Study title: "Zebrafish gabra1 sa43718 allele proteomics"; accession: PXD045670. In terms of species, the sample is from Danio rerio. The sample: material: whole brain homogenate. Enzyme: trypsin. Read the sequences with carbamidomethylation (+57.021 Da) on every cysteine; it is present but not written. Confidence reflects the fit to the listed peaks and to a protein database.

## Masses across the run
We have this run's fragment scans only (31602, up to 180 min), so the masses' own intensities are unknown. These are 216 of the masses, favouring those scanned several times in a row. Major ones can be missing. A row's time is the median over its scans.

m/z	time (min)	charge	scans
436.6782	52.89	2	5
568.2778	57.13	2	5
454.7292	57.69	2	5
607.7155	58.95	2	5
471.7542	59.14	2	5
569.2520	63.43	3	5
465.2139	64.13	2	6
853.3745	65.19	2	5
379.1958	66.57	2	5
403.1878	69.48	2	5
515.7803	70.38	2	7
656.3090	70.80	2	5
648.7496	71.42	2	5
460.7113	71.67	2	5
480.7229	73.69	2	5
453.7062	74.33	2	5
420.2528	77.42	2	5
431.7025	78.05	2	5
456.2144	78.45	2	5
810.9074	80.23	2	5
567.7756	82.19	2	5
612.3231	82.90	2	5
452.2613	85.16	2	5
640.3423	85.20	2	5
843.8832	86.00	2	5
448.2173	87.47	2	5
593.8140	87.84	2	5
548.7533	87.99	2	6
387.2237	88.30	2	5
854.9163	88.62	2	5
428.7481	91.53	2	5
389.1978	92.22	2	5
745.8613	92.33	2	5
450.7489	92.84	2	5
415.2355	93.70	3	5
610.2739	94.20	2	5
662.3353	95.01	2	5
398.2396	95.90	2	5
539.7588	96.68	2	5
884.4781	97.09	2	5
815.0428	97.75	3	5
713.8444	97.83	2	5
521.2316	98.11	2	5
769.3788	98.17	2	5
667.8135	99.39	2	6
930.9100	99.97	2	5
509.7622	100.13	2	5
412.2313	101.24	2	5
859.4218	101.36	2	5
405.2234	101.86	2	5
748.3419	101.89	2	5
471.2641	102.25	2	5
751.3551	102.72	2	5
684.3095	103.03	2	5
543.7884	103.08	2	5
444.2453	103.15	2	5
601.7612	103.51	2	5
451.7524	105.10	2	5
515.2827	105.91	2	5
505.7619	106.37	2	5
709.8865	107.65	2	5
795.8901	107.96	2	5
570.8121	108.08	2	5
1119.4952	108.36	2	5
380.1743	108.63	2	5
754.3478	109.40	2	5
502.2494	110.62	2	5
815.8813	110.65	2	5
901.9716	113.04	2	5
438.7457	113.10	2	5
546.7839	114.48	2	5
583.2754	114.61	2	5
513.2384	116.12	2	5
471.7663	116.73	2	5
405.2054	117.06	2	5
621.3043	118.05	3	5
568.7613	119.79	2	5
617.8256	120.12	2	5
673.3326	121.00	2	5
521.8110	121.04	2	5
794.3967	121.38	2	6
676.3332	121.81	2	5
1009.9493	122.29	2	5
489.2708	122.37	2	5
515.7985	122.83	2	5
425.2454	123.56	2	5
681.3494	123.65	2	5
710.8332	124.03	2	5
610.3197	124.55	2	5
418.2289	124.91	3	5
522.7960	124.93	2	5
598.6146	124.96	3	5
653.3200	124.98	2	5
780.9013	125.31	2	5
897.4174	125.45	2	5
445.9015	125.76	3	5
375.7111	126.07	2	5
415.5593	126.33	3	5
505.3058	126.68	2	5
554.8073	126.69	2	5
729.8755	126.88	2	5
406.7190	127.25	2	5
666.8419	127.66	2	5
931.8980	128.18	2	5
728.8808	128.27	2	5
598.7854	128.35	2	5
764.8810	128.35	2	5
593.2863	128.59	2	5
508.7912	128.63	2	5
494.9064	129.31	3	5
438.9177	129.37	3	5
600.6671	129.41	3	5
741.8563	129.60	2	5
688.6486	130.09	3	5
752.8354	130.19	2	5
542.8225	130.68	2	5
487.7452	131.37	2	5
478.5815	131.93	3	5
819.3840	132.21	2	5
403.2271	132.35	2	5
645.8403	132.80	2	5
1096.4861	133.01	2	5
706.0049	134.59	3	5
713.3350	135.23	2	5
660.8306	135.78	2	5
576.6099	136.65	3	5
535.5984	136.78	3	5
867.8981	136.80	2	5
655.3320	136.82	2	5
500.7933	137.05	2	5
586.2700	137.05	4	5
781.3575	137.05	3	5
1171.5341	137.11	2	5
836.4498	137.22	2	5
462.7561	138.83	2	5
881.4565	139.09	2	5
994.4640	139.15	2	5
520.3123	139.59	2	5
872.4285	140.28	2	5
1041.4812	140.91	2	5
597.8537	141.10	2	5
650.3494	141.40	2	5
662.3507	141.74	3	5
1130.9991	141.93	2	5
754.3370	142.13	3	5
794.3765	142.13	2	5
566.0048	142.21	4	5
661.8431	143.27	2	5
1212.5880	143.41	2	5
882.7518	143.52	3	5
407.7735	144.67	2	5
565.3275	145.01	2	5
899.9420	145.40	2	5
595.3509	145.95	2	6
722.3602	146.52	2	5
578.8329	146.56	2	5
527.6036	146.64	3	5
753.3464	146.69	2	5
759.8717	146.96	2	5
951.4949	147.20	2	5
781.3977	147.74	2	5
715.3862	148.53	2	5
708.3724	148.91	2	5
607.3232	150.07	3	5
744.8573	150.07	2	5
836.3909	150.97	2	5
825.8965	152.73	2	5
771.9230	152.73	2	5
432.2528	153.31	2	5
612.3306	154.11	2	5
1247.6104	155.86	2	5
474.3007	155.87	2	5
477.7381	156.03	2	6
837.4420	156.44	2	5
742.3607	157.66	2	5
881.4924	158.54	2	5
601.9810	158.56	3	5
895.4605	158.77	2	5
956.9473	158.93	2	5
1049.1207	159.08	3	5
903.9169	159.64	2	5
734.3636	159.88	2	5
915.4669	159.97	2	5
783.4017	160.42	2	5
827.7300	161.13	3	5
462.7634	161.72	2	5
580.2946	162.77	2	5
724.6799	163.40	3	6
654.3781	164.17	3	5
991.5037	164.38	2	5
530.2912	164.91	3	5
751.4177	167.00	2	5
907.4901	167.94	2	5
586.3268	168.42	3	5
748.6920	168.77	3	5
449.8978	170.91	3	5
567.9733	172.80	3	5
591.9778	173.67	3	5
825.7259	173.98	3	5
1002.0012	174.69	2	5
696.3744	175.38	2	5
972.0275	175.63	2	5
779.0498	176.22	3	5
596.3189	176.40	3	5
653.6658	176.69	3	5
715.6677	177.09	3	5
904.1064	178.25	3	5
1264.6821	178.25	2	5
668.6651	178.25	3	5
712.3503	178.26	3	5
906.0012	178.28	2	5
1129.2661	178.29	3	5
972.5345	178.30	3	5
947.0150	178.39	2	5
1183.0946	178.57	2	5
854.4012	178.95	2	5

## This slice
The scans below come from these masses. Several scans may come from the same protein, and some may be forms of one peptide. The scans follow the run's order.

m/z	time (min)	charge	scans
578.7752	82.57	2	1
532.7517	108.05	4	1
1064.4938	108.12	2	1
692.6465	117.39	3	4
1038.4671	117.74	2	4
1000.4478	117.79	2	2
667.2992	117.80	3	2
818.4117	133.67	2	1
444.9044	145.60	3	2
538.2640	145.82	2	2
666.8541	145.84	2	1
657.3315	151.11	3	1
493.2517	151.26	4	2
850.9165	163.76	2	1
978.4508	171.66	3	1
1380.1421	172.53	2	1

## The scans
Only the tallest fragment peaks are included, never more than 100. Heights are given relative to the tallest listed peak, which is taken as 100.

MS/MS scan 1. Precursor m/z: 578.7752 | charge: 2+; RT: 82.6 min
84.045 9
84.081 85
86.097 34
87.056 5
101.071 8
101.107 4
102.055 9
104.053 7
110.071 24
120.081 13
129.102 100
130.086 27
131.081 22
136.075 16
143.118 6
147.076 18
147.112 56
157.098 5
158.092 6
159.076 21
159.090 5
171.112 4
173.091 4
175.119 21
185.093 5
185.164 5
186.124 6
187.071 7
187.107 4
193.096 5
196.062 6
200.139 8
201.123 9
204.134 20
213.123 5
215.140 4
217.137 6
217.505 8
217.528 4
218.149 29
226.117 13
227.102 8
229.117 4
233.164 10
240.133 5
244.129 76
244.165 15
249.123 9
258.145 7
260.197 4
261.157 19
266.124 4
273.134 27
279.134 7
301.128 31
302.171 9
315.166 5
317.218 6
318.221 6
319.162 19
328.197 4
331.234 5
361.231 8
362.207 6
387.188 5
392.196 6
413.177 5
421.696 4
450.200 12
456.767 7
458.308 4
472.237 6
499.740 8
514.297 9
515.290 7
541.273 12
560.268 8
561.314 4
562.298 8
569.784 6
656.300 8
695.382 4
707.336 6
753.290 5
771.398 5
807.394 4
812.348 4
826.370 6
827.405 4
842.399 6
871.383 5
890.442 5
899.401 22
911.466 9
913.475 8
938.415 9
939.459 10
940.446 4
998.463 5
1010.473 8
Peak identities: {"147.112": "y1 +K", "541.273": "y4 +HQE", "656.300": "y5 +D", "421.696": "y6++ +W", "899.401": "y7 +G", "450.200": "y7++", "998.463": "y8 +V", "499.740": "y8++", "159.076": "b2 +SA", "258.145": "b3 +V", "315.166": "b4 +G", "129.102": "y1-H2O", "130.086": "y1-NH3", "387.188": "y3-NH3", "413.177": "y6-NH3++", "240.133": "b3-H2O", "131.081": "a2", "84.045": "Imm-E-H2O", "84.081": "Imm-K-NH3", "101.071": "Imm-Q", "101.107": "Imm-K", "102.055": "Imm-E", "110.071": "Imm-H", "159.090": "Imm-W"}
Top candidate: SAVGWDHQEK
Probability correct: 99%

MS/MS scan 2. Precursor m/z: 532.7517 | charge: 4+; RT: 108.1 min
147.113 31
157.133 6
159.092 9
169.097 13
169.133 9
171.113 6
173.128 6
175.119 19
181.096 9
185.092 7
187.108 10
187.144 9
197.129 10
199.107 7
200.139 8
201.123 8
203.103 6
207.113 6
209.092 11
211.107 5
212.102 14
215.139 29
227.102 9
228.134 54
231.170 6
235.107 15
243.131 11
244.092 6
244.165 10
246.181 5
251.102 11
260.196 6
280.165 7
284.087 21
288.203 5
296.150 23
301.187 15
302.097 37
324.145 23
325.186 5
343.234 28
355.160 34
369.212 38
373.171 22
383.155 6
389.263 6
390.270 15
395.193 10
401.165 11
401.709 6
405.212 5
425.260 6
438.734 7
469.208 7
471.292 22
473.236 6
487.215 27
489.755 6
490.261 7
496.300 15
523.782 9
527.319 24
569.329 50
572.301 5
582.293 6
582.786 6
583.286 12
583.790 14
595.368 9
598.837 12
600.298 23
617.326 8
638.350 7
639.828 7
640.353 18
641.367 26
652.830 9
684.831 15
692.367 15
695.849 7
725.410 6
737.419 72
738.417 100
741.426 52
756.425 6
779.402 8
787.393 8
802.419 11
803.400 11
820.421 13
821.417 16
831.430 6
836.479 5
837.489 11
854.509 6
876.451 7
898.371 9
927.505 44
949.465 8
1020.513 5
Peak identities: {"147.113": "y1 +K", "260.196": "y2 +I", "471.292": "y4 +PN", "684.831": "y12++", "487.215": "b4", "600.298": "b5 +I", "583.790": "y10-H2O++", "652.830": "y12-CH4SO++", "355.160": "b3-NH3", "469.208": "b4-H2O", "235.107": "b4-H2O++", "582.293": "b5-H2O", "572.301": "a5"}
Top candidate: KNEDICPSTHNM(ox)DVPNIK
Probability correct: 90%

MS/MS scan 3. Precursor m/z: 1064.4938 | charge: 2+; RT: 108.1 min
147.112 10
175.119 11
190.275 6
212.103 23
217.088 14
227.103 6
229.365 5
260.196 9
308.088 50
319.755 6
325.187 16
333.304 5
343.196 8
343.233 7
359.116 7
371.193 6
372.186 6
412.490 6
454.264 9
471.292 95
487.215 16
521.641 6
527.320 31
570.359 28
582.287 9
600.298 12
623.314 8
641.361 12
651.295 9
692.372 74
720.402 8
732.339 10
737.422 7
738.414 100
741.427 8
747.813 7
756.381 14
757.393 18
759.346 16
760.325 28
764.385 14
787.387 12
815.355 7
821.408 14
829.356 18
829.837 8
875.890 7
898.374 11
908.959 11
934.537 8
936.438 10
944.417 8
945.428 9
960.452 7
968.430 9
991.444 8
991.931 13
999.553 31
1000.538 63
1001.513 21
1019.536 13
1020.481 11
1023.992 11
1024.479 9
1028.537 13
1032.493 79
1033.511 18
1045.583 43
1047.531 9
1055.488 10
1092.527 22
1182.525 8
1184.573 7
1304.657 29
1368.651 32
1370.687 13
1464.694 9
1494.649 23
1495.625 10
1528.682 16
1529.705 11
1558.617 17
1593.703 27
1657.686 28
Same neutral mass as scan 2, in a different charge state and at about the same time. Recurring here: scan 2's b4, b5, y1, y2 and y4.
Peak identities: {"147.112": "y1 +K", "260.196": "y2 +I", "471.292": "y4 +PN", "570.359": "y5 +V", "1184.573": "y10", "1368.651": "y12 +PS", "1528.682": "y13 +C", "372.186": "b3 +KNE", "487.215": "b4 +D", "600.298": "b5 +I", "760.325": "b6 +C", "944.417": "b8 +PS", "1182.525": "b10 +TH", "1558.617": "b13 +NM(ox)D", "1657.686": "b14 +V", "829.356": "b14++", "991.444": "b17++ +PNI", "454.264": "y4-NH3", "1304.657": "y12-CH4SO", "1464.694": "y13-CH4SO", "991.931": "y17-NH3++", "582.287": "b5-H2O", "1032.493": "precursor-CH4SO++", "1055.488": "precursor-H2O++", "325.187": "int PNI", "359.116": "int NED", "945.428": "b8 iso1"}
Top candidate: KNEDICPSTHNM(ox)DVPNIK
Probability correct: 99%

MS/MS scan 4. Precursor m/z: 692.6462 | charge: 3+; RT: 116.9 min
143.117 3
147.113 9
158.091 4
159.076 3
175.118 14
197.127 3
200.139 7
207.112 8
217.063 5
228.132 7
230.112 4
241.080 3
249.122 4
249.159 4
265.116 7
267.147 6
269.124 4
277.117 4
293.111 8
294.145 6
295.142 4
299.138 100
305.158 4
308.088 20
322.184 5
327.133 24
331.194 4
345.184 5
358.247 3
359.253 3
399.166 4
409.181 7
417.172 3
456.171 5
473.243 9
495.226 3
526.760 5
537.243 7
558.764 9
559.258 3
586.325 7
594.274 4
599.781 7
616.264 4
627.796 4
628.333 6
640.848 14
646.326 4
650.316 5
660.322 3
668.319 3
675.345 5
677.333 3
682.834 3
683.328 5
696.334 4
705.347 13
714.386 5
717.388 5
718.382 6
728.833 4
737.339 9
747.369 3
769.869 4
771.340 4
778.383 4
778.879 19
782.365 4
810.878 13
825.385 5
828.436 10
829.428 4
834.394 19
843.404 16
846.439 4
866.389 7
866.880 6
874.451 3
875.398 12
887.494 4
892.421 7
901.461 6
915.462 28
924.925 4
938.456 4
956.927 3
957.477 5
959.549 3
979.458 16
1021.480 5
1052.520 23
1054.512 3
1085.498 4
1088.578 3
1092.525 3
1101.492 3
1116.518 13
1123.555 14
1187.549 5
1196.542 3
Peak identities: {"175.118": "y1 +R", "409.181": "y3 +SM(ox)", "537.243": "y4 +Q", "269.124": "y4++", "650.316": "y5 +I", "778.383": "y6 +Q", "892.421": "y7 +N", "979.458": "y8 +S", "1116.518": "y9 +H", "558.764": "y9++", "1187.549": "y10 +A", "594.274": "y10++", "737.339": "y13++ +GTQ", "810.878": "y14++ +F", "875.398": "y15++ +E", "956.927": "y16++ +Y", "327.133": "b2 +YY", "456.171": "b3 +E", "158.091": "y1-NH3", "345.184": "y3-CH4SO", "473.243": "y4-CH4SO", "586.325": "y5-CH4SO", "714.386": "y6-CH4SO", "915.462": "y8-CH4SO", "1052.520": "y9-CH4SO", "526.760": "y9-CH4SO++", "1123.555": "y10-CH4SO", "705.347": "y13-CH4SO++", "728.833": "y13-NH3++", "778.879": "y14-CH4SO++", "843.404": "y15-CH4SO++", "866.389": "y15-H2O++", "866.880": "y15-NH3++", "924.925": "y16-CH4SO++", "299.138": "a2"}
Top candidate: YYEFGTQAHSNQIQSM(ox)R
Probability correct: 99%

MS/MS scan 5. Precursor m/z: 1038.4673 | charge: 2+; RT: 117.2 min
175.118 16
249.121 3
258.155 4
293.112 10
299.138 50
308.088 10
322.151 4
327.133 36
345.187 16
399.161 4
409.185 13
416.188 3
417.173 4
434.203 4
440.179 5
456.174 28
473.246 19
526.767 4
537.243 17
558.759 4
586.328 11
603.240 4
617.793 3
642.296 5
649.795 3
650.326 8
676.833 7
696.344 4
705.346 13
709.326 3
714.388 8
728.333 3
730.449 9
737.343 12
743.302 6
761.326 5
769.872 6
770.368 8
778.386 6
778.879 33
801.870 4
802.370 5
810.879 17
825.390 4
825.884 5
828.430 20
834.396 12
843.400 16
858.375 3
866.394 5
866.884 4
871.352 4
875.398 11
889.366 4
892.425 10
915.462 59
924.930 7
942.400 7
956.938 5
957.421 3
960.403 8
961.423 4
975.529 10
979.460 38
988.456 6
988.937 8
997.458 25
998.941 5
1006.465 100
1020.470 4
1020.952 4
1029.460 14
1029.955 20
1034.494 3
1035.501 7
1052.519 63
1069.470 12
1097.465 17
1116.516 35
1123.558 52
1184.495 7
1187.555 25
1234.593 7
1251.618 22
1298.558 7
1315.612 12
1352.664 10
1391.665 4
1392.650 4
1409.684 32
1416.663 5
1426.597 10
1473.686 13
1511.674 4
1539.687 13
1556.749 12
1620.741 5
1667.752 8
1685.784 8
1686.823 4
The same neutral mass as scan 4, in a different charge state and at about the same time. Shared peaks include that scan's y8, y9, y9++, y10, y13++, y14++, y15++ and y16++.
Peak identities: {"175.118": "y1 +R", "322.151": "y2 +M(ox)", "409.185": "y3 +S", "537.243": "y4 +Q", "650.326": "y5 +I", "778.386": "y6 +Q", "892.425": "y7 +N", "979.460": "y8 +S", "1116.516": "y9 +H", "558.759": "y9++", "1187.555": "y10 +A", "1315.612": "y11 +Q", "1416.663": "y12 +T", "1473.686": "y13 +G", "737.343": "y13++", "1620.741": "y14 +F", "810.879": "y14++", "875.398": "y15++ +E", "956.938": "y16++ +Y", "327.133": "b2 +YY", "456.174": "b3 +E", "603.240": "b4 +F", "889.366": "b7 +GTQ", "960.403": "b8 +A", "1097.465": "b9 +H", "1184.495": "b10 +S", "1426.597": "b12 +NQ", "1539.687": "b13 +I", "1667.752": "b14 +Q", "258.155": "y2-CH4SO", "345.187": "y3-CH4SO", "473.246": "y4-CH4SO", "586.328": "y5-CH4SO", "714.388": "y6-CH4SO", "828.430": "y7-CH4SO", "915.462": "y8-CH4SO", "1052.519": "y9-CH4SO", "526.767": "y9-CH4SO++", "1123.558": "y10-CH4SO", "1251.618": "y11-CH4SO", "649.795": "y11-NH3++", "1352.664": "y12-CH4SO", "1409.684": "y13-CH4SO", "705.346": "y13-CH4SO++", "728.333": "y13-H2O++", "1556.749": "y14-CH4SO", "778.879": "y14-CH4SO++", "801.870": "y14-H2O++", "802.370": "y14-NH3++", "1685.784": "y15-CH4SO", "843.400": "y15-CH4SO++", "866.394": "y15-H2O++", "866.884": "y15-NH3++", "924.930": "y16-CH4SO++", "743.302": "b6-H2O", "871.352": "b7-H2O", "942.400": "b8-H2O", "299.138": "a2", "1069.470": "a9", "1006.465": "precursor-CH4SO++", "1029.460": "precursor-H2O++", "1029.955": "precursor-NH3++", "293.112": "int YE", "434.203": "int FGTQ", "440.179": "int YEF"}
Top candidate: YYEFGTQAHSNQIQSM(ox)R
Probability correct: 99%

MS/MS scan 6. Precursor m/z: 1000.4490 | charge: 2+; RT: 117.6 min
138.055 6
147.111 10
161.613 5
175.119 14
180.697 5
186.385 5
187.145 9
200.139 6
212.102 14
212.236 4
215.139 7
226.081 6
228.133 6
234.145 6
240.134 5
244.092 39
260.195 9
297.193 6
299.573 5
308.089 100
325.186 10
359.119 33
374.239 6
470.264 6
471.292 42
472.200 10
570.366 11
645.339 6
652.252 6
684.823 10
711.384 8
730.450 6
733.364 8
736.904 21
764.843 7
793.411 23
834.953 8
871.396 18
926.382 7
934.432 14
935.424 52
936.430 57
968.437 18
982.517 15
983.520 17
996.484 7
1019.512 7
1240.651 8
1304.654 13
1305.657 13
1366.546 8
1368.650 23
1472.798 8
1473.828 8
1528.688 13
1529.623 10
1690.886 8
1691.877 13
Against scan 3, this peptide measures about 128.09 Da lighter. Recurring here: that scan's y1, y2, y4, y5, y12 and y13. Moved by the same mass: scan 3's b3 to 244.092 (b2 here), b4 to 359.119 (b3 here), b5 to 472.200 (b4 here), b14 to 1529.623 (b13 here).
Peak identities: {"147.111": "y1 +K", "260.195": "y2 +I", "374.239": "y3 +N", "471.292": "y4 +P", "570.366": "y5 +V", "1368.650": "y12", "684.823": "y12++", "1528.688": "y13 +C", "764.843": "y13++", "244.092": "b2 +NE", "359.119": "b3 +D", "472.200": "b4 +I", "1529.623": "b13", "1304.654": "y12-CH4SO", "934.432": "y16-H2O++", "226.081": "b2-H2O", "968.437": "precursor-CH4SO++", "325.186": "int PNI", "1305.657": "y12-CH4SO iso1"}
Top candidate: NEDICPSTHNM(ox)DVPNIK
Probability correct: 99%

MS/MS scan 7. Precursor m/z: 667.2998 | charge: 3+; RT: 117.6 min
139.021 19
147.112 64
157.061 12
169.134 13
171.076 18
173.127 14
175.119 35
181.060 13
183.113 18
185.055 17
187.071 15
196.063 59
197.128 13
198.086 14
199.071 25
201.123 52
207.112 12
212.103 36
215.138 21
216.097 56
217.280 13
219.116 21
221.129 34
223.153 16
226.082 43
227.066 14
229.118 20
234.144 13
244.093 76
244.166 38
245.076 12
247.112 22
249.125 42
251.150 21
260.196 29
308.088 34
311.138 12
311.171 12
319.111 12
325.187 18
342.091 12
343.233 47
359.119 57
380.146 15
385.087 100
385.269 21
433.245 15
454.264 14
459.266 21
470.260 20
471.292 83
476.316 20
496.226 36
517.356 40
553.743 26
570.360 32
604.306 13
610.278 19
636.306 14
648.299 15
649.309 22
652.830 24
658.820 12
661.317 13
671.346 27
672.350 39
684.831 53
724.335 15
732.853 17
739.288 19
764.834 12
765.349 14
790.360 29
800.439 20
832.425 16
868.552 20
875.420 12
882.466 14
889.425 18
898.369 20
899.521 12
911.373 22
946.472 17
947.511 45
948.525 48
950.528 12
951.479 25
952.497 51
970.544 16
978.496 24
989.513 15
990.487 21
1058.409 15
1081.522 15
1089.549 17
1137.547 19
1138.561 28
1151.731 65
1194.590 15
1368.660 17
Same neutral mass as scan 6, at another charge and at about the same time. Shared peaks include that scan's b2, b3, y1, y2, y4, y5, y12 and y12++.
Peak identities: {"147.112": "y1 +K", "260.196": "y2 +I", "471.292": "y4 +PN", "570.360": "y5 +V", "832.425": "y7 +M(ox)D", "946.472": "y8 +N", "636.306": "y11++ +STH", "1368.660": "y12 +P", "684.831": "y12++", "244.093": "b2 +NE", "359.119": "b3 +D", "454.264": "y4-NH3", "882.466": "y8-CH4SO", "604.306": "y11-CH4SO++", "652.830": "y12-CH4SO++", "226.082": "b2-H2O", "227.066": "b2-NH3", "342.091": "b3-NH3", "216.097": "a2", "311.171": "int VPN", "325.187": "int PNI"}
Top candidate: NEDICPSTHNM(ox)DVPNIK
Probability correct: 99%

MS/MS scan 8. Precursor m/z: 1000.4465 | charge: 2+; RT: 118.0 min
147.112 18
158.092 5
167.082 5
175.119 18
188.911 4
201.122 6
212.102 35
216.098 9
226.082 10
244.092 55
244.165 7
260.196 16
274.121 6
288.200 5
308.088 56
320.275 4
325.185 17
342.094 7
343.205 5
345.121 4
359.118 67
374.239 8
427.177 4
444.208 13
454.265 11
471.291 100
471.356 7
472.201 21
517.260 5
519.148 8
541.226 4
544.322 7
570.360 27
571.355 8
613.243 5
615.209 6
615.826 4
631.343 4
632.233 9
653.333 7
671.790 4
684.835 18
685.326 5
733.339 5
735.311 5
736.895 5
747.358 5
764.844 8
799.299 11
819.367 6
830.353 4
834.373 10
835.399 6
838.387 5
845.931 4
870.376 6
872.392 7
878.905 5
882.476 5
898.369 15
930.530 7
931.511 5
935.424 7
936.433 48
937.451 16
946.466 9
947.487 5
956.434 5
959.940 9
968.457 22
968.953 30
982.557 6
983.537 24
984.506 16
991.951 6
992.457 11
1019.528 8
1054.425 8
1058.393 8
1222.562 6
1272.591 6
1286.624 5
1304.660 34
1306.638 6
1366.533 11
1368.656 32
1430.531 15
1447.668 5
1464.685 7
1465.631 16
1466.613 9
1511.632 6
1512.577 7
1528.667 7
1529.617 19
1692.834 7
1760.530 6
Same neutral mass as scan 7, in a different charge state and at about the same time. Shared peaks include that scan's b3, y1, y2, y4, y5, y8, y12 and y12++.
Peak identities: {"147.112": "y1 +K", "260.196": "y2 +I", "374.239": "y3 +N", "471.291": "y4 +P", "570.360": "y5 +V", "946.466": "y8 +NM(ox)D", "1368.656": "y12", "684.835": "y12++", "764.844": "y13++ +C", "878.905": "y15++ +DI", "244.092": "b2 +NE", "359.118": "b3 +D", "472.201": "b4 +I", "632.233": "b5 +C", "1054.425": "b9", "1430.531": "b12 +NM(ox)D", "454.265": "y4-NH3", "1019.528": "y9-CH4SO", "1304.660": "y12-CH4SO", "1464.685": "y13-CH4SO", "226.082": "b2-H2O", "342.094": "b3-NH3", "615.209": "b5-NH3", "799.299": "b7-NH3", "1366.533": "b12-CH4SO", "1512.577": "b13-NH3", "216.098": "a2", "444.208": "a4", "212.102": "int PN", "274.121": "int IC", "325.185": "int PNI", "345.121": "int CPS"}
Top candidate: NEDICPSTHNM(ox)DVPNIK
Probability correct: 99%

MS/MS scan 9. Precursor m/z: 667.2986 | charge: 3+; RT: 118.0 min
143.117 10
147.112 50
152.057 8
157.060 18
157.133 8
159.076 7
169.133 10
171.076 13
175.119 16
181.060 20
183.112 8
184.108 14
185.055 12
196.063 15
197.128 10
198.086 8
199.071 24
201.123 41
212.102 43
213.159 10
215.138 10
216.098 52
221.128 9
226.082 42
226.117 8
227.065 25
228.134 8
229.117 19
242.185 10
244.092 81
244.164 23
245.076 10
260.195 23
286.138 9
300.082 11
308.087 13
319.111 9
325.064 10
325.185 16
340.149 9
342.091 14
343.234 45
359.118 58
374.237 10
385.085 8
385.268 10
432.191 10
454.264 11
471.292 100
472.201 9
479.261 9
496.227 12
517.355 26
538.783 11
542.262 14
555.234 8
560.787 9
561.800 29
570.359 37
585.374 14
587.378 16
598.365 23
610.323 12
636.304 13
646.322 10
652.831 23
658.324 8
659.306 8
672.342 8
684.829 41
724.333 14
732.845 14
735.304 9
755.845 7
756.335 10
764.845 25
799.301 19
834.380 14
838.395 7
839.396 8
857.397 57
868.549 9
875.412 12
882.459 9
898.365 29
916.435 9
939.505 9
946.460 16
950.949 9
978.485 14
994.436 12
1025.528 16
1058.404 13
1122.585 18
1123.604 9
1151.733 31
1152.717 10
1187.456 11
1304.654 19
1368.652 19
Same precursor as scan 7 and at about the same time. Recurring here: that scan's y1, y2, y4, y5, y8, y11++, y12 and y12++.
Peak identities: {"147.112": "y1 +K", "260.195": "y2 +I", "374.237": "y3 +N", "471.292": "y4 +P", "570.359": "y5 +V", "946.460": "y8 +NM(ox)D", "542.262": "y9++ +H", "636.304": "y11++ +ST", "1368.652": "y12 +P", "684.829": "y12++", "764.845": "y13++ +C", "244.092": "b2 +NE", "359.118": "b3 +D", "472.201": "b4 +I", "242.185": "y2-H2O", "454.264": "y4-NH3", "882.459": "y8-CH4SO", "1304.654": "y12-CH4SO", "652.831": "y12-CH4SO++", "732.845": "y13-CH4SO++", "755.845": "y13-H2O++", "756.335": "y13-NH3++", "226.082": "b2-H2O", "227.065": "b2-NH3", "342.091": "b3-NH3", "216.098": "a2", "286.138": "int PST", "325.185": "int PNI"}
Top candidate: NEDICPSTHNM(ox)DVPNIK
Probability correct: 99%

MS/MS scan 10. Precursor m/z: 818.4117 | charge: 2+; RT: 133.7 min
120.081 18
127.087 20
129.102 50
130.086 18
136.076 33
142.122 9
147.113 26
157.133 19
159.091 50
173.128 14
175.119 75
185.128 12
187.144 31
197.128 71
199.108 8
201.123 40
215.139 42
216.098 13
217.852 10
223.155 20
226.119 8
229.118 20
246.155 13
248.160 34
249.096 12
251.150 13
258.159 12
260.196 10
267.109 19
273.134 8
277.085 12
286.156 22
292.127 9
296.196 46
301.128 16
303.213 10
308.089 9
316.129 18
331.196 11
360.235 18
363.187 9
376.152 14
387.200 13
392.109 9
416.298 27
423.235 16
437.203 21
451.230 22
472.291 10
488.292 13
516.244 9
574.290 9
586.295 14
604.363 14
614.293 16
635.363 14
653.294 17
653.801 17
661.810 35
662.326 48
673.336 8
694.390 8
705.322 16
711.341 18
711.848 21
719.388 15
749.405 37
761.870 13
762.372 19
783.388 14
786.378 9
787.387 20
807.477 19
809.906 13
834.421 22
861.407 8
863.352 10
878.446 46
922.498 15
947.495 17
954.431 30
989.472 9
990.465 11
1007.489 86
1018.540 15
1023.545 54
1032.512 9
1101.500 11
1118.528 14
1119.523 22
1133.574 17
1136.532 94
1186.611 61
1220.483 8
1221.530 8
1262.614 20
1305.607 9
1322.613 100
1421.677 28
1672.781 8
Peak identities: {"175.119": "y1 +R", "303.213": "y2 +K", "360.235": "y3 +G", "488.292": "y4 +Q", "635.363": "y5 +F", "749.405": "y6 +N", "878.446": "y7 +E", "1007.489": "y8 +E", "1136.532": "y9 +E", "1322.613": "y10 +W", "661.810": "y10++", "1421.677": "y11 +V", "711.341": "y11++", "761.870": "y12++ +T", "215.139": "b2 +IT", "989.472": "y8-H2O", "990.465": "y8-NH3", "1118.528": "y9-H2O", "653.294": "y10-NH3++", "197.128": "b2-H2O", "296.196": "b3-H2O", "187.144": "a2", "173.128": "int TV-CO", "201.123": "int TV", "258.159": "int VW-CO", "286.156": "int VW", "316.129": "int WE", "387.200": "int TVW", "516.244": "int TVWE", "120.081": "Imm-F", "159.091": "Imm-W", "653.801": "y10-NH3++ iso1", "711.848": "y11++ iso1", "762.372": "y12++ iso1"}
Top candidate: ITVWEEENFQGKR
Probability correct: 99%
Another precursor seems to contribute: DIM(ox)EDAIDDKLDTK, 2+, precursor 819.38. Ions: y1 147.113, b2 229.118, y2 248.160, y3 363.187, b3 376.152, y5 604.363, y6 719.388, y7 834.421, y9 1018.540, y10 1133.574, y11 1262.614

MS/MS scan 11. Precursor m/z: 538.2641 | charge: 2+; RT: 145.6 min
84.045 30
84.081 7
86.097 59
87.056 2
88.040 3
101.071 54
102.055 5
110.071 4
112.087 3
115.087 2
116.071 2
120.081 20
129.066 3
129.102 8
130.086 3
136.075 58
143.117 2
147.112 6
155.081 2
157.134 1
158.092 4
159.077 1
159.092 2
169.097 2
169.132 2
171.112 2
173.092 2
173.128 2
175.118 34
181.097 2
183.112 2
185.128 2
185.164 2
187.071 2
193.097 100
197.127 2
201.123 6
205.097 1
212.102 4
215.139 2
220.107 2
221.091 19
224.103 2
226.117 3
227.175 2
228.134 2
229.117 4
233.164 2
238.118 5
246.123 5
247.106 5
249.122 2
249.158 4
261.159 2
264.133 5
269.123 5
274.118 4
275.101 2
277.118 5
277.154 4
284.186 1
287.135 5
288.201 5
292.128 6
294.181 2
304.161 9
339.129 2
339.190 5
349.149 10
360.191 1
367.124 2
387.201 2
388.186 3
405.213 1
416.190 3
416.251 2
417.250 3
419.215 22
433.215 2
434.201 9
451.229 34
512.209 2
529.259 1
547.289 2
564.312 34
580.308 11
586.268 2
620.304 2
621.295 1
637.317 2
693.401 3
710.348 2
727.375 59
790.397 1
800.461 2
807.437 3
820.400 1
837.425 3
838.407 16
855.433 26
Peak identities: {"175.118": "y1 +R", "304.161": "y2 +E", "451.229": "y3 +F", "564.312": "y4 +I", "727.375": "y5 +Y", "855.433": "y6 +Q", "221.091": "b2 +GY", "349.149": "b3 +Q", "512.209": "b4 +Y", "158.092": "y1-NH3", "287.135": "y2-NH3", "433.215": "y3-H2O", "434.201": "y3-NH3", "547.289": "y4-NH3", "710.348": "y5-NH3", "837.425": "y6-H2O", "838.407": "y6-NH3", "419.215": "y6-H2O++", "193.097": "a2", "529.259": "precursor-H2O++", "233.164": "int IF-CO", "249.122": "int FE-CO", "249.158": "int YI-CO", "261.159": "int IF", "264.133": "int YQ-CO", "277.118": "int FE", "277.154": "int YI", "292.128": "int YQ", "405.213": "int QYI", "84.045": "Imm-E-H2O", "86.097": "Imm-L/I", "101.071": "Imm-Q", "102.055": "Imm-E", "112.087": "Imm-R-NH3", "120.081": "Imm-F", "136.075": "Imm-Y"}
Top candidate: GYQYIFER
Probability correct: 99%

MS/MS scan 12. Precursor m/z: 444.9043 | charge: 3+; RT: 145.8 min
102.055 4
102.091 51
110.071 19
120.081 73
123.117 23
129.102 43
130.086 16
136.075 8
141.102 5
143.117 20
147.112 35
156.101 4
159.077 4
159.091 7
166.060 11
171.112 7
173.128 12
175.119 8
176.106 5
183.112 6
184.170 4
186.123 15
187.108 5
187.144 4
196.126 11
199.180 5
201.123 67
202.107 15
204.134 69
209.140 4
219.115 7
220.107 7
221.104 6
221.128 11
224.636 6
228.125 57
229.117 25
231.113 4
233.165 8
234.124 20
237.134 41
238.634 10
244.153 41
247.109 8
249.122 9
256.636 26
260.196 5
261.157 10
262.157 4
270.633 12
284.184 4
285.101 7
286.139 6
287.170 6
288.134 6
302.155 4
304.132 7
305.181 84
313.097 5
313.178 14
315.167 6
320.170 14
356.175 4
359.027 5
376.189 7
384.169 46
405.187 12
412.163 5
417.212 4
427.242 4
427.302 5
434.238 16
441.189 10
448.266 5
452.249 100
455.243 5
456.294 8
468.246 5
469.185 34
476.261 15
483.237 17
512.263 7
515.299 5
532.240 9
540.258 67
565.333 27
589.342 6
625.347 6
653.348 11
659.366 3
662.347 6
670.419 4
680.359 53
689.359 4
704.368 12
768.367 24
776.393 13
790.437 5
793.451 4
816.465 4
Peak identities: {"147.112": "y1 +K", "204.134": "y2 +G", "305.181": "y3 +T", "452.249": "y4 +F", "565.333": "y5 +I", "680.359": "y6 +D", "793.451": "y7 +I", "237.134": "b2 +VH", "384.169": "b3 +M(ox)", "483.237": "b4 +V", "540.258": "b5 +G", "270.633": "b5++", "653.348": "b6 +I", "768.367": "b7 +D", "129.102": "y1-H2O", "130.086": "y1-NH3", "186.123": "y2-H2O", "187.108": "y2-NH3", "287.170": "y3-H2O", "434.238": "y4-H2O", "662.347": "y6-H2O", "320.170": "b3-CH4SO", "476.261": "b5-CH4SO", "589.342": "b6-CH4SO", "704.368": "b7-CH4SO", "209.140": "a2", "356.175": "a3", "455.243": "a4", "512.263": "a5", "625.347": "a6", "143.117": "int GI-CO", "159.077": "int TG", "171.112": "int GI", "201.123": "int ID-CO", "219.115": "int M(ox)V-CO", "221.128": "int FT-CO", "229.117": "int ID", "231.113": "int FT-H2O", "233.165": "int IF-CO", "247.109": "int M(ox)V", "249.122": "int FT", "261.157": "int IF", "285.101": "int HM(ox)", "286.139": "int GID", "304.132": "int M(ox)VG", "376.189": "int DIF", "417.212": "int M(ox)VGI", "441.189": "int HM(ox)VG", "110.071": "Imm-H", "120.081": "Imm-F"}
Top candidate: VHM(ox)VGIDIFTGK
Probability correct: 99%

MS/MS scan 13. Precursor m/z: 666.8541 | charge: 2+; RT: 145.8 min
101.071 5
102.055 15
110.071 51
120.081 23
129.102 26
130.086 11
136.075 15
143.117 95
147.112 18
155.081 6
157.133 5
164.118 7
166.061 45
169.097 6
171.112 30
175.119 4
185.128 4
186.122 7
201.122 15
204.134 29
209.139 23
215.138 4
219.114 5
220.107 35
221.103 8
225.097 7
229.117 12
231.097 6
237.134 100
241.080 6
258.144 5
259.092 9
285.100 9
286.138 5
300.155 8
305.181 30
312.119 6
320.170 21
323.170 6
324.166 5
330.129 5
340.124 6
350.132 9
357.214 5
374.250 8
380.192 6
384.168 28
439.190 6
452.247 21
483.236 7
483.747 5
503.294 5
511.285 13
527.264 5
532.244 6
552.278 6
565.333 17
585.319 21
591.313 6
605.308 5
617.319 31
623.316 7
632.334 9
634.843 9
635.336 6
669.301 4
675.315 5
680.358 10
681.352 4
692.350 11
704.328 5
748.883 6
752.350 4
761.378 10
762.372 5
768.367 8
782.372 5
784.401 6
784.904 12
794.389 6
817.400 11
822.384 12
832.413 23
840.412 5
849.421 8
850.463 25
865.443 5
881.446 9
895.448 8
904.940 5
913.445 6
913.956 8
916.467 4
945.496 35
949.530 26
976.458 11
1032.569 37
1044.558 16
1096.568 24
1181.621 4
Same neutral mass as scan 12, in a different charge state and at about the same time. Shared peaks include scan 12's b4, b7, y1, y2, y3, y4, y5 and y6.
Peak identities: {"147.112": "y1 +K", "204.134": "y2 +G", "305.181": "y3 +T", "452.247": "y4 +F", "565.333": "y5 +I", "680.358": "y6 +D", "850.463": "y8 +GI", "949.530": "y9 +V", "1096.568": "y10 +M(ox)", "617.319": "y11++ +H", "237.134": "b2 +VH", "384.168": "b3 +M(ox)", "483.236": "b4 +V", "768.367": "b7 +GID", "881.446": "b8 +I", "129.102": "y1-H2O", "130.086": "y1-NH3", "186.122": "y2-H2O", "1032.569": "y10-CH4SO", "585.319": "y11-CH4SO++", "320.170": "b3-CH4SO", "635.336": "b6-H2O", "209.139": "a2", "286.138": "int GID", "110.071": "Imm-H", "120.081": "Imm-F"}
Top candidate: VHM(ox)VGIDIFTGK
Probability correct: 99%

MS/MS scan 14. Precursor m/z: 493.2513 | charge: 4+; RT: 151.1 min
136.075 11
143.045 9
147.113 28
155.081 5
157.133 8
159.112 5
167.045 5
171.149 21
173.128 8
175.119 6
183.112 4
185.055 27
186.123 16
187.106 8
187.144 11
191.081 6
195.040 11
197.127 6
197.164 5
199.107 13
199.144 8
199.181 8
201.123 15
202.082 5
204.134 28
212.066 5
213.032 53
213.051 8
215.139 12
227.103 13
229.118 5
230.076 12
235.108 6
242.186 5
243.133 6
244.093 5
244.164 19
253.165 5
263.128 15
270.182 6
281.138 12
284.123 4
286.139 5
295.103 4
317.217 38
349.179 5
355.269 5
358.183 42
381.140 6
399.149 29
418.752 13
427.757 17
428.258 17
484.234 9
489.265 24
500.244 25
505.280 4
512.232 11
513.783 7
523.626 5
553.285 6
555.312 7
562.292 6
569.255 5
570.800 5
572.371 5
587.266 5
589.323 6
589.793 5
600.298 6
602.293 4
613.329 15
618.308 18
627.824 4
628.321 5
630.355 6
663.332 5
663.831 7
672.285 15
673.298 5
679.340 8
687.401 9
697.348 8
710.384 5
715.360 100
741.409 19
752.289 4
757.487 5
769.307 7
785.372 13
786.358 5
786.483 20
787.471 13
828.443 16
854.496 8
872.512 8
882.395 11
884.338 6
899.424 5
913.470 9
Peak identities: {"147.113": "y1 +K", "204.134": "y2 +G", "317.217": "y3 +L", "159.112": "y3++", "489.265": "y5 +GD", "618.308": "y6 +E", "715.360": "y7 +P", "358.183": "y7++", "828.443": "y8 +L", "523.626": "y14+++", "230.076": "b2 +DN", "628.321": "b11++", "186.123": "y2-H2O", "187.106": "y2-NH3", "600.298": "y6-H2O", "697.348": "y7-H2O", "349.179": "y7-H2O++", "212.066": "b2-H2O", "213.051": "b2-NH3", "769.307": "b7-NH3", "884.338": "b8-NH3", "202.082": "a2", "284.123": "int PEG", "286.139": "int GDL", "355.269": "int LKL", "399.149": "int PEGD", "500.244": "int DLRD", "512.232": "int PEGDL", "569.255": "int PEGDLG"}
Top candidate: DNGDLRDDLKLPEGDLGK
Probability correct: 99%

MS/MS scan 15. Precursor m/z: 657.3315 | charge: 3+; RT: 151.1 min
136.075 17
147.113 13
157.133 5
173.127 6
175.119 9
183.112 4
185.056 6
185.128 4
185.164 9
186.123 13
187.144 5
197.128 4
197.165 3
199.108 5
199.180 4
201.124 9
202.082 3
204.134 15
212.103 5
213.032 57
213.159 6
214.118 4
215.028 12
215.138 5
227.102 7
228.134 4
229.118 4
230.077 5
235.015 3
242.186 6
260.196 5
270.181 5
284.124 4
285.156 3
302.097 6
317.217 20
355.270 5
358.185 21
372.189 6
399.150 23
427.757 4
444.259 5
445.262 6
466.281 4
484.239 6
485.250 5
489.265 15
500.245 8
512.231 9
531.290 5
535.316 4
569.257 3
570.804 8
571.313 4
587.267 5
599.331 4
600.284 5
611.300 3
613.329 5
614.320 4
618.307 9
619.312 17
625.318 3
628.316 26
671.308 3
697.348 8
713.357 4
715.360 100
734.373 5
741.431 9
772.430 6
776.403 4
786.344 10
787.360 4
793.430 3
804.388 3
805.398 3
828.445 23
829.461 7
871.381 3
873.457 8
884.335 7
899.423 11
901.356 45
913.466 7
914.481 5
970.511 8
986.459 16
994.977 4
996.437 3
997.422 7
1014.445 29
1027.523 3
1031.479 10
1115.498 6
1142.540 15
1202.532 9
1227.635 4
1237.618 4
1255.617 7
The same neutral mass as scan 14, at another charge and at about the same time. Recurring here: scan 14's y1, y2, y3, y5, y6, y7, y7++ and y8.
Peak identities: {"147.113": "y1 +K", "204.134": "y2 +G", "317.217": "y3 +L", "489.265": "y5 +GD", "618.307": "y6 +E", "715.360": "y7 +P", "358.185": "y7++", "828.445": "y8 +L", "535.316": "y10++ +LK", "230.077": "b2 +DN", "671.308": "b6", "901.356": "b8 +DD", "1014.445": "b9 +L", "1142.540": "b10 +K", "1255.617": "b11 +L", "628.316": "b11++", "186.123": "y2-H2O", "697.348": "y7-H2O", "884.335": "b8-NH3", "996.437": "b9-H2O", "997.422": "b9-NH3", "1237.618": "b11-H2O", "619.312": "b11-H2O++", "202.082": "a2", "1227.635": "a11", "199.108": "int PE-CO", "201.124": "int DL-CO", "227.102": "int PE", "229.118": "int DL", "242.186": "int LK", "284.124": "int PEG", "302.097": "int EGD", "355.270": "int LKL", "399.150": "int PEGD", "500.245": "int DLRD", "512.231": "int PEGDL", "569.257": "int PEGDLG"}
Top candidate: DNGDLRDDLKLPEGDLGK
Probability correct: 99%

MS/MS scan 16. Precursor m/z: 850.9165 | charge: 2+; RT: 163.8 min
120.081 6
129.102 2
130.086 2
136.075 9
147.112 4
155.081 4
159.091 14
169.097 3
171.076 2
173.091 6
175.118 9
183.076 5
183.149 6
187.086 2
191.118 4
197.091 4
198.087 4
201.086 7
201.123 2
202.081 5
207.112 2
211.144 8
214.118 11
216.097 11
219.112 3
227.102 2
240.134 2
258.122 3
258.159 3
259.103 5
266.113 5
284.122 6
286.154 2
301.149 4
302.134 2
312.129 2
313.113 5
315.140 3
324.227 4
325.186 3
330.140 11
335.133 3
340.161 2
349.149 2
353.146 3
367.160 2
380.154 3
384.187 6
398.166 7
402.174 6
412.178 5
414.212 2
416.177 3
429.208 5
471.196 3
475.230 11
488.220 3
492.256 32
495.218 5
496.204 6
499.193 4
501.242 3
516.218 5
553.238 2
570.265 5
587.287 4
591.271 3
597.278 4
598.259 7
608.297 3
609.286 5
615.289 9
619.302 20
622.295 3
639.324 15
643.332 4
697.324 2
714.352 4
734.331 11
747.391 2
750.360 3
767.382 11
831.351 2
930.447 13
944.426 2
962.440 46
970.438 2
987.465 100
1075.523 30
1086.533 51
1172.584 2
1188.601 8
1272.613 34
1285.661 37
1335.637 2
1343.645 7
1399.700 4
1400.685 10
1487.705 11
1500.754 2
Peak identities: {"175.118": "y1 +R", "492.256": "y4 +PGY", "639.324": "y5 +F", "767.382": "y6 +Q", "930.447": "y7 +Y", "987.465": "y8 +G", "1086.533": "y9 +V", "1272.613": "y10 +W", "1343.645": "y11 +A", "1400.685": "y12 +G", "1487.705": "y13 +S", "214.118": "b2 +VN", "301.149": "b3 +S", "429.208": "b5 +GA", "615.289": "b6 +W", "714.352": "b7 +V", "475.230": "y4-NH3", "622.295": "y5-NH3", "750.360": "y6-NH3", "970.438": "y8-NH3", "197.091": "b2-NH3", "284.122": "b3-NH3", "340.161": "b4-H2O", "412.178": "b5-NH3", "597.278": "b6-H2O", "598.259": "b6-NH3", "697.324": "b7-NH3", "155.081": "int PG", "198.087": "int SGA-H2O", "202.081": "int NS", "216.097": "int SGA", "258.122": "int AW", "258.159": "int WV-CO", "259.103": "int NSG", "286.154": "int WV", "330.140": "int NSGA", "349.149": "int GYQ", "402.174": "int SGAW", "414.212": "int GAWV", "120.081": "Imm-F", "136.075": "Imm-Y", "159.091": "Imm-W"}
Top candidate: VNSGAWVGYQFPGYR
Probability correct: 99%

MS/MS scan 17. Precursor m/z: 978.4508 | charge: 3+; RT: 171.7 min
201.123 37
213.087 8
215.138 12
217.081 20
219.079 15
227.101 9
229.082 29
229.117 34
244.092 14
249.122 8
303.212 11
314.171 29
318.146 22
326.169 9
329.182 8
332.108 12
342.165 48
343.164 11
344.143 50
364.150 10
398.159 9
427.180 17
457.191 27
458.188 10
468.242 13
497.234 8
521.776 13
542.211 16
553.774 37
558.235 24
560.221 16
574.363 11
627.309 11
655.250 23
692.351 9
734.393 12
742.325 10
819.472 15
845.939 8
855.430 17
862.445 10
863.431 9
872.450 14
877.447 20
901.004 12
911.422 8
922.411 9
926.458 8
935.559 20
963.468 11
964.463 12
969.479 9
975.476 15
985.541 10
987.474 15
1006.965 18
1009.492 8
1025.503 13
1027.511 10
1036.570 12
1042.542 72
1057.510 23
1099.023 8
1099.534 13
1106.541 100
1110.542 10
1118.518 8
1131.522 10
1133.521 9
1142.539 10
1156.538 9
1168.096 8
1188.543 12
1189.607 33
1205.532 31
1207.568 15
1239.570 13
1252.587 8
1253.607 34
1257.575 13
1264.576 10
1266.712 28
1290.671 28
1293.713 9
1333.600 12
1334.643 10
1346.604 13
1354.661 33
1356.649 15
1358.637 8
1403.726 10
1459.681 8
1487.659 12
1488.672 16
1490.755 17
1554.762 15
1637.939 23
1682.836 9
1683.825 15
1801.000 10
Peak identities: {"303.212": "y2 +RK", "574.363": "y5 +SAL", "734.393": "y6 +C", "862.445": "y7 +Q", "1009.492": "y8 +M(ox)", "1106.541": "y9 +P", "553.774": "y9++", "1253.607": "y10 +F", "627.309": "y10++", "1354.661": "y11 +T", "1554.762": "y13 +SL", "1682.836": "y15 +GA", "877.447": "y16++ +A", "963.468": "y18++ +GD", "1006.965": "y19++ +S", "1057.510": "y20++ +T", "1188.543": "y22++ +DF", "229.082": "b2 +(ac)-AD", "342.165": "b3 +L", "457.191": "b4 +D", "558.235": "b5 +T", "1042.542": "y9-CH4SO", "521.776": "y9-CH4SO++", "1189.607": "y10-CH4SO", "926.458": "y17-NH3++", "1025.503": "y20-CH4SO++", "655.250": "b6-H2O", "314.171": "a3", "244.092": "int GDA", "329.182": "int GASL", "332.108": "int DTD", "344.143": "int DLD", "364.150": "int TDF", "1683.825": "y15 iso1"}
Top candidate: (ac)-ADLDTDFTSGDAGASLTFPM(ox)QCSALRK
Probability correct: 99%

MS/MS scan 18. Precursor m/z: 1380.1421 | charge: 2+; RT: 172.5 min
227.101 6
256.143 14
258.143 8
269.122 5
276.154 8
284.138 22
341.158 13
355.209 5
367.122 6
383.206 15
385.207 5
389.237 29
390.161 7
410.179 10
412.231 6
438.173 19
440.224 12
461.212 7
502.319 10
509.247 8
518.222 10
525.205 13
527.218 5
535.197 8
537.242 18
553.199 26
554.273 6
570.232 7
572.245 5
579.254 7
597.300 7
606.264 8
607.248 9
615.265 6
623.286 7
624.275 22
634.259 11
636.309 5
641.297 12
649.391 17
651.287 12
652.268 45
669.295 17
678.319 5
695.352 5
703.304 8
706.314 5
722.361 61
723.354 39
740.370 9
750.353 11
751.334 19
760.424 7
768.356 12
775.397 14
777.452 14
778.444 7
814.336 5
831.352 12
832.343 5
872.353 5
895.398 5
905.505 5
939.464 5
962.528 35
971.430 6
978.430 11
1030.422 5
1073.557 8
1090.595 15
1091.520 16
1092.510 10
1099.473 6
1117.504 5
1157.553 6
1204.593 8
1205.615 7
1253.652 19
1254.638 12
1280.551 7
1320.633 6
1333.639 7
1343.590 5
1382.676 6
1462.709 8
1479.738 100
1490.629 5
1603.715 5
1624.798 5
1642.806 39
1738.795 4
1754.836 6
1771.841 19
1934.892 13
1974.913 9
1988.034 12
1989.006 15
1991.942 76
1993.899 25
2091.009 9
Peak identities: {"276.154": "y2 +EK", "389.237": "y3 +L", "502.319": "y4 +I", "649.391": "y5 +F", "777.452": "y6 +Q", "905.505": "y7 +Q", "962.528": "y8 +G", "1090.595": "y9 +Q", "1253.652": "y10 +Y", "1382.676": "y11 +E", "1479.738": "y12 +P", "740.370": "y12++", "1642.806": "y13 +Y", "1771.841": "y14 +E", "1934.892": "y15 +Y", "1991.942": "y16 +G", "2091.009": "y17 +V", "669.295": "b6", "768.356": "b7 +V", "1117.504": "b10 +GYE", "1280.551": "b11 +Y", "258.143": "y2-H2O", "760.424": "y6-NH3", "1073.557": "y9-NH3", "1462.709": "y12-NH3", "1624.798": "y13-H2O", "1754.836": "y14-NH3", "1974.913": "y16-NH3", "651.287": "b6-H2O", "652.268": "b6-NH3", "750.353": "b7-H2O", "751.334": "b7-NH3", "971.430": "b9-NH3", "1099.473": "b10-H2O", "641.297": "a6", "227.101": "int PE", "256.143": "int PW-CO", "269.122": "int NGP", "284.138": "int PW", "341.158": "int GPW", "383.206": "int PWV", "390.161": "int EYP", "440.224": "int GPWV", "461.212": "int GQQF", "518.222": "int PEYQ", "703.304": "int PEYQGQ"}
Top candidate: VDNGPWVGYEYPEYQGQQFILEK
Probability correct: 90%

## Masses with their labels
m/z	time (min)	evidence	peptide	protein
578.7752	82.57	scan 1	SAVGWDHQEK	cttn
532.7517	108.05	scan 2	KNEDICPSTHNM(ox)DVPNIK	eif5a2
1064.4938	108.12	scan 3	KNEDICPSTHNM(ox)DVPNIK	eif5a2
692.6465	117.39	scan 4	YYEFGTQAHSNQIQSM(ox)R	cryba2a
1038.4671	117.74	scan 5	YYEFGTQAHSNQIQSM(ox)R	cryba2a
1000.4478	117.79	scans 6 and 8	NEDICPSTHNM(ox)DVPNIK	eif5a2
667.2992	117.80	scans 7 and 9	NEDICPSTHNM(ox)DVPNIK	eif5a2
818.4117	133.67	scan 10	ITVWEEENFQGKR	cryba2a
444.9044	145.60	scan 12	VHM(ox)VGIDIFTGK	eif5a2
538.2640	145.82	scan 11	GYQYIFER	cryba2a
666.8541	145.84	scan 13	VHM(ox)VGIDIFTGK	eif5a2
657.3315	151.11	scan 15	DNGDLRDDLKLPEGDLGK	eif5a2
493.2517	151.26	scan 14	DNGDLRDDLKLPEGDLGK	eif5a2
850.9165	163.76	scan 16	VNSGAWVGYQFPGYR	cryba2a
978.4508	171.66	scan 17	(ac)-ADLDTDFTSGDAGASLTFPM(ox)QCSALRK	eif5a2
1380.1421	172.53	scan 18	VDNGPWVGYEYPEYQGQQFILEK	cryba2a

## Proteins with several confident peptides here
- Scans 2, 3, 6, 7, 8, 9, 12, 13, 14, 15 and 17: 5 peptides of Eukaryotic translation initiation factor 5A-2 isoform X1 (eif5a2, A0AC58GMW1). These scans cover residues 2-28, 57-86 and 105-122 of its 155 residues.
- Scans 4, 5, 10, 11, 16 and 18: 5 peptides of Beta-crystallin A2 (cryba2a, Q6IQU2). These scans cover residues 15-27, 50-72, 145-167 and 177-193 of its 197 residues.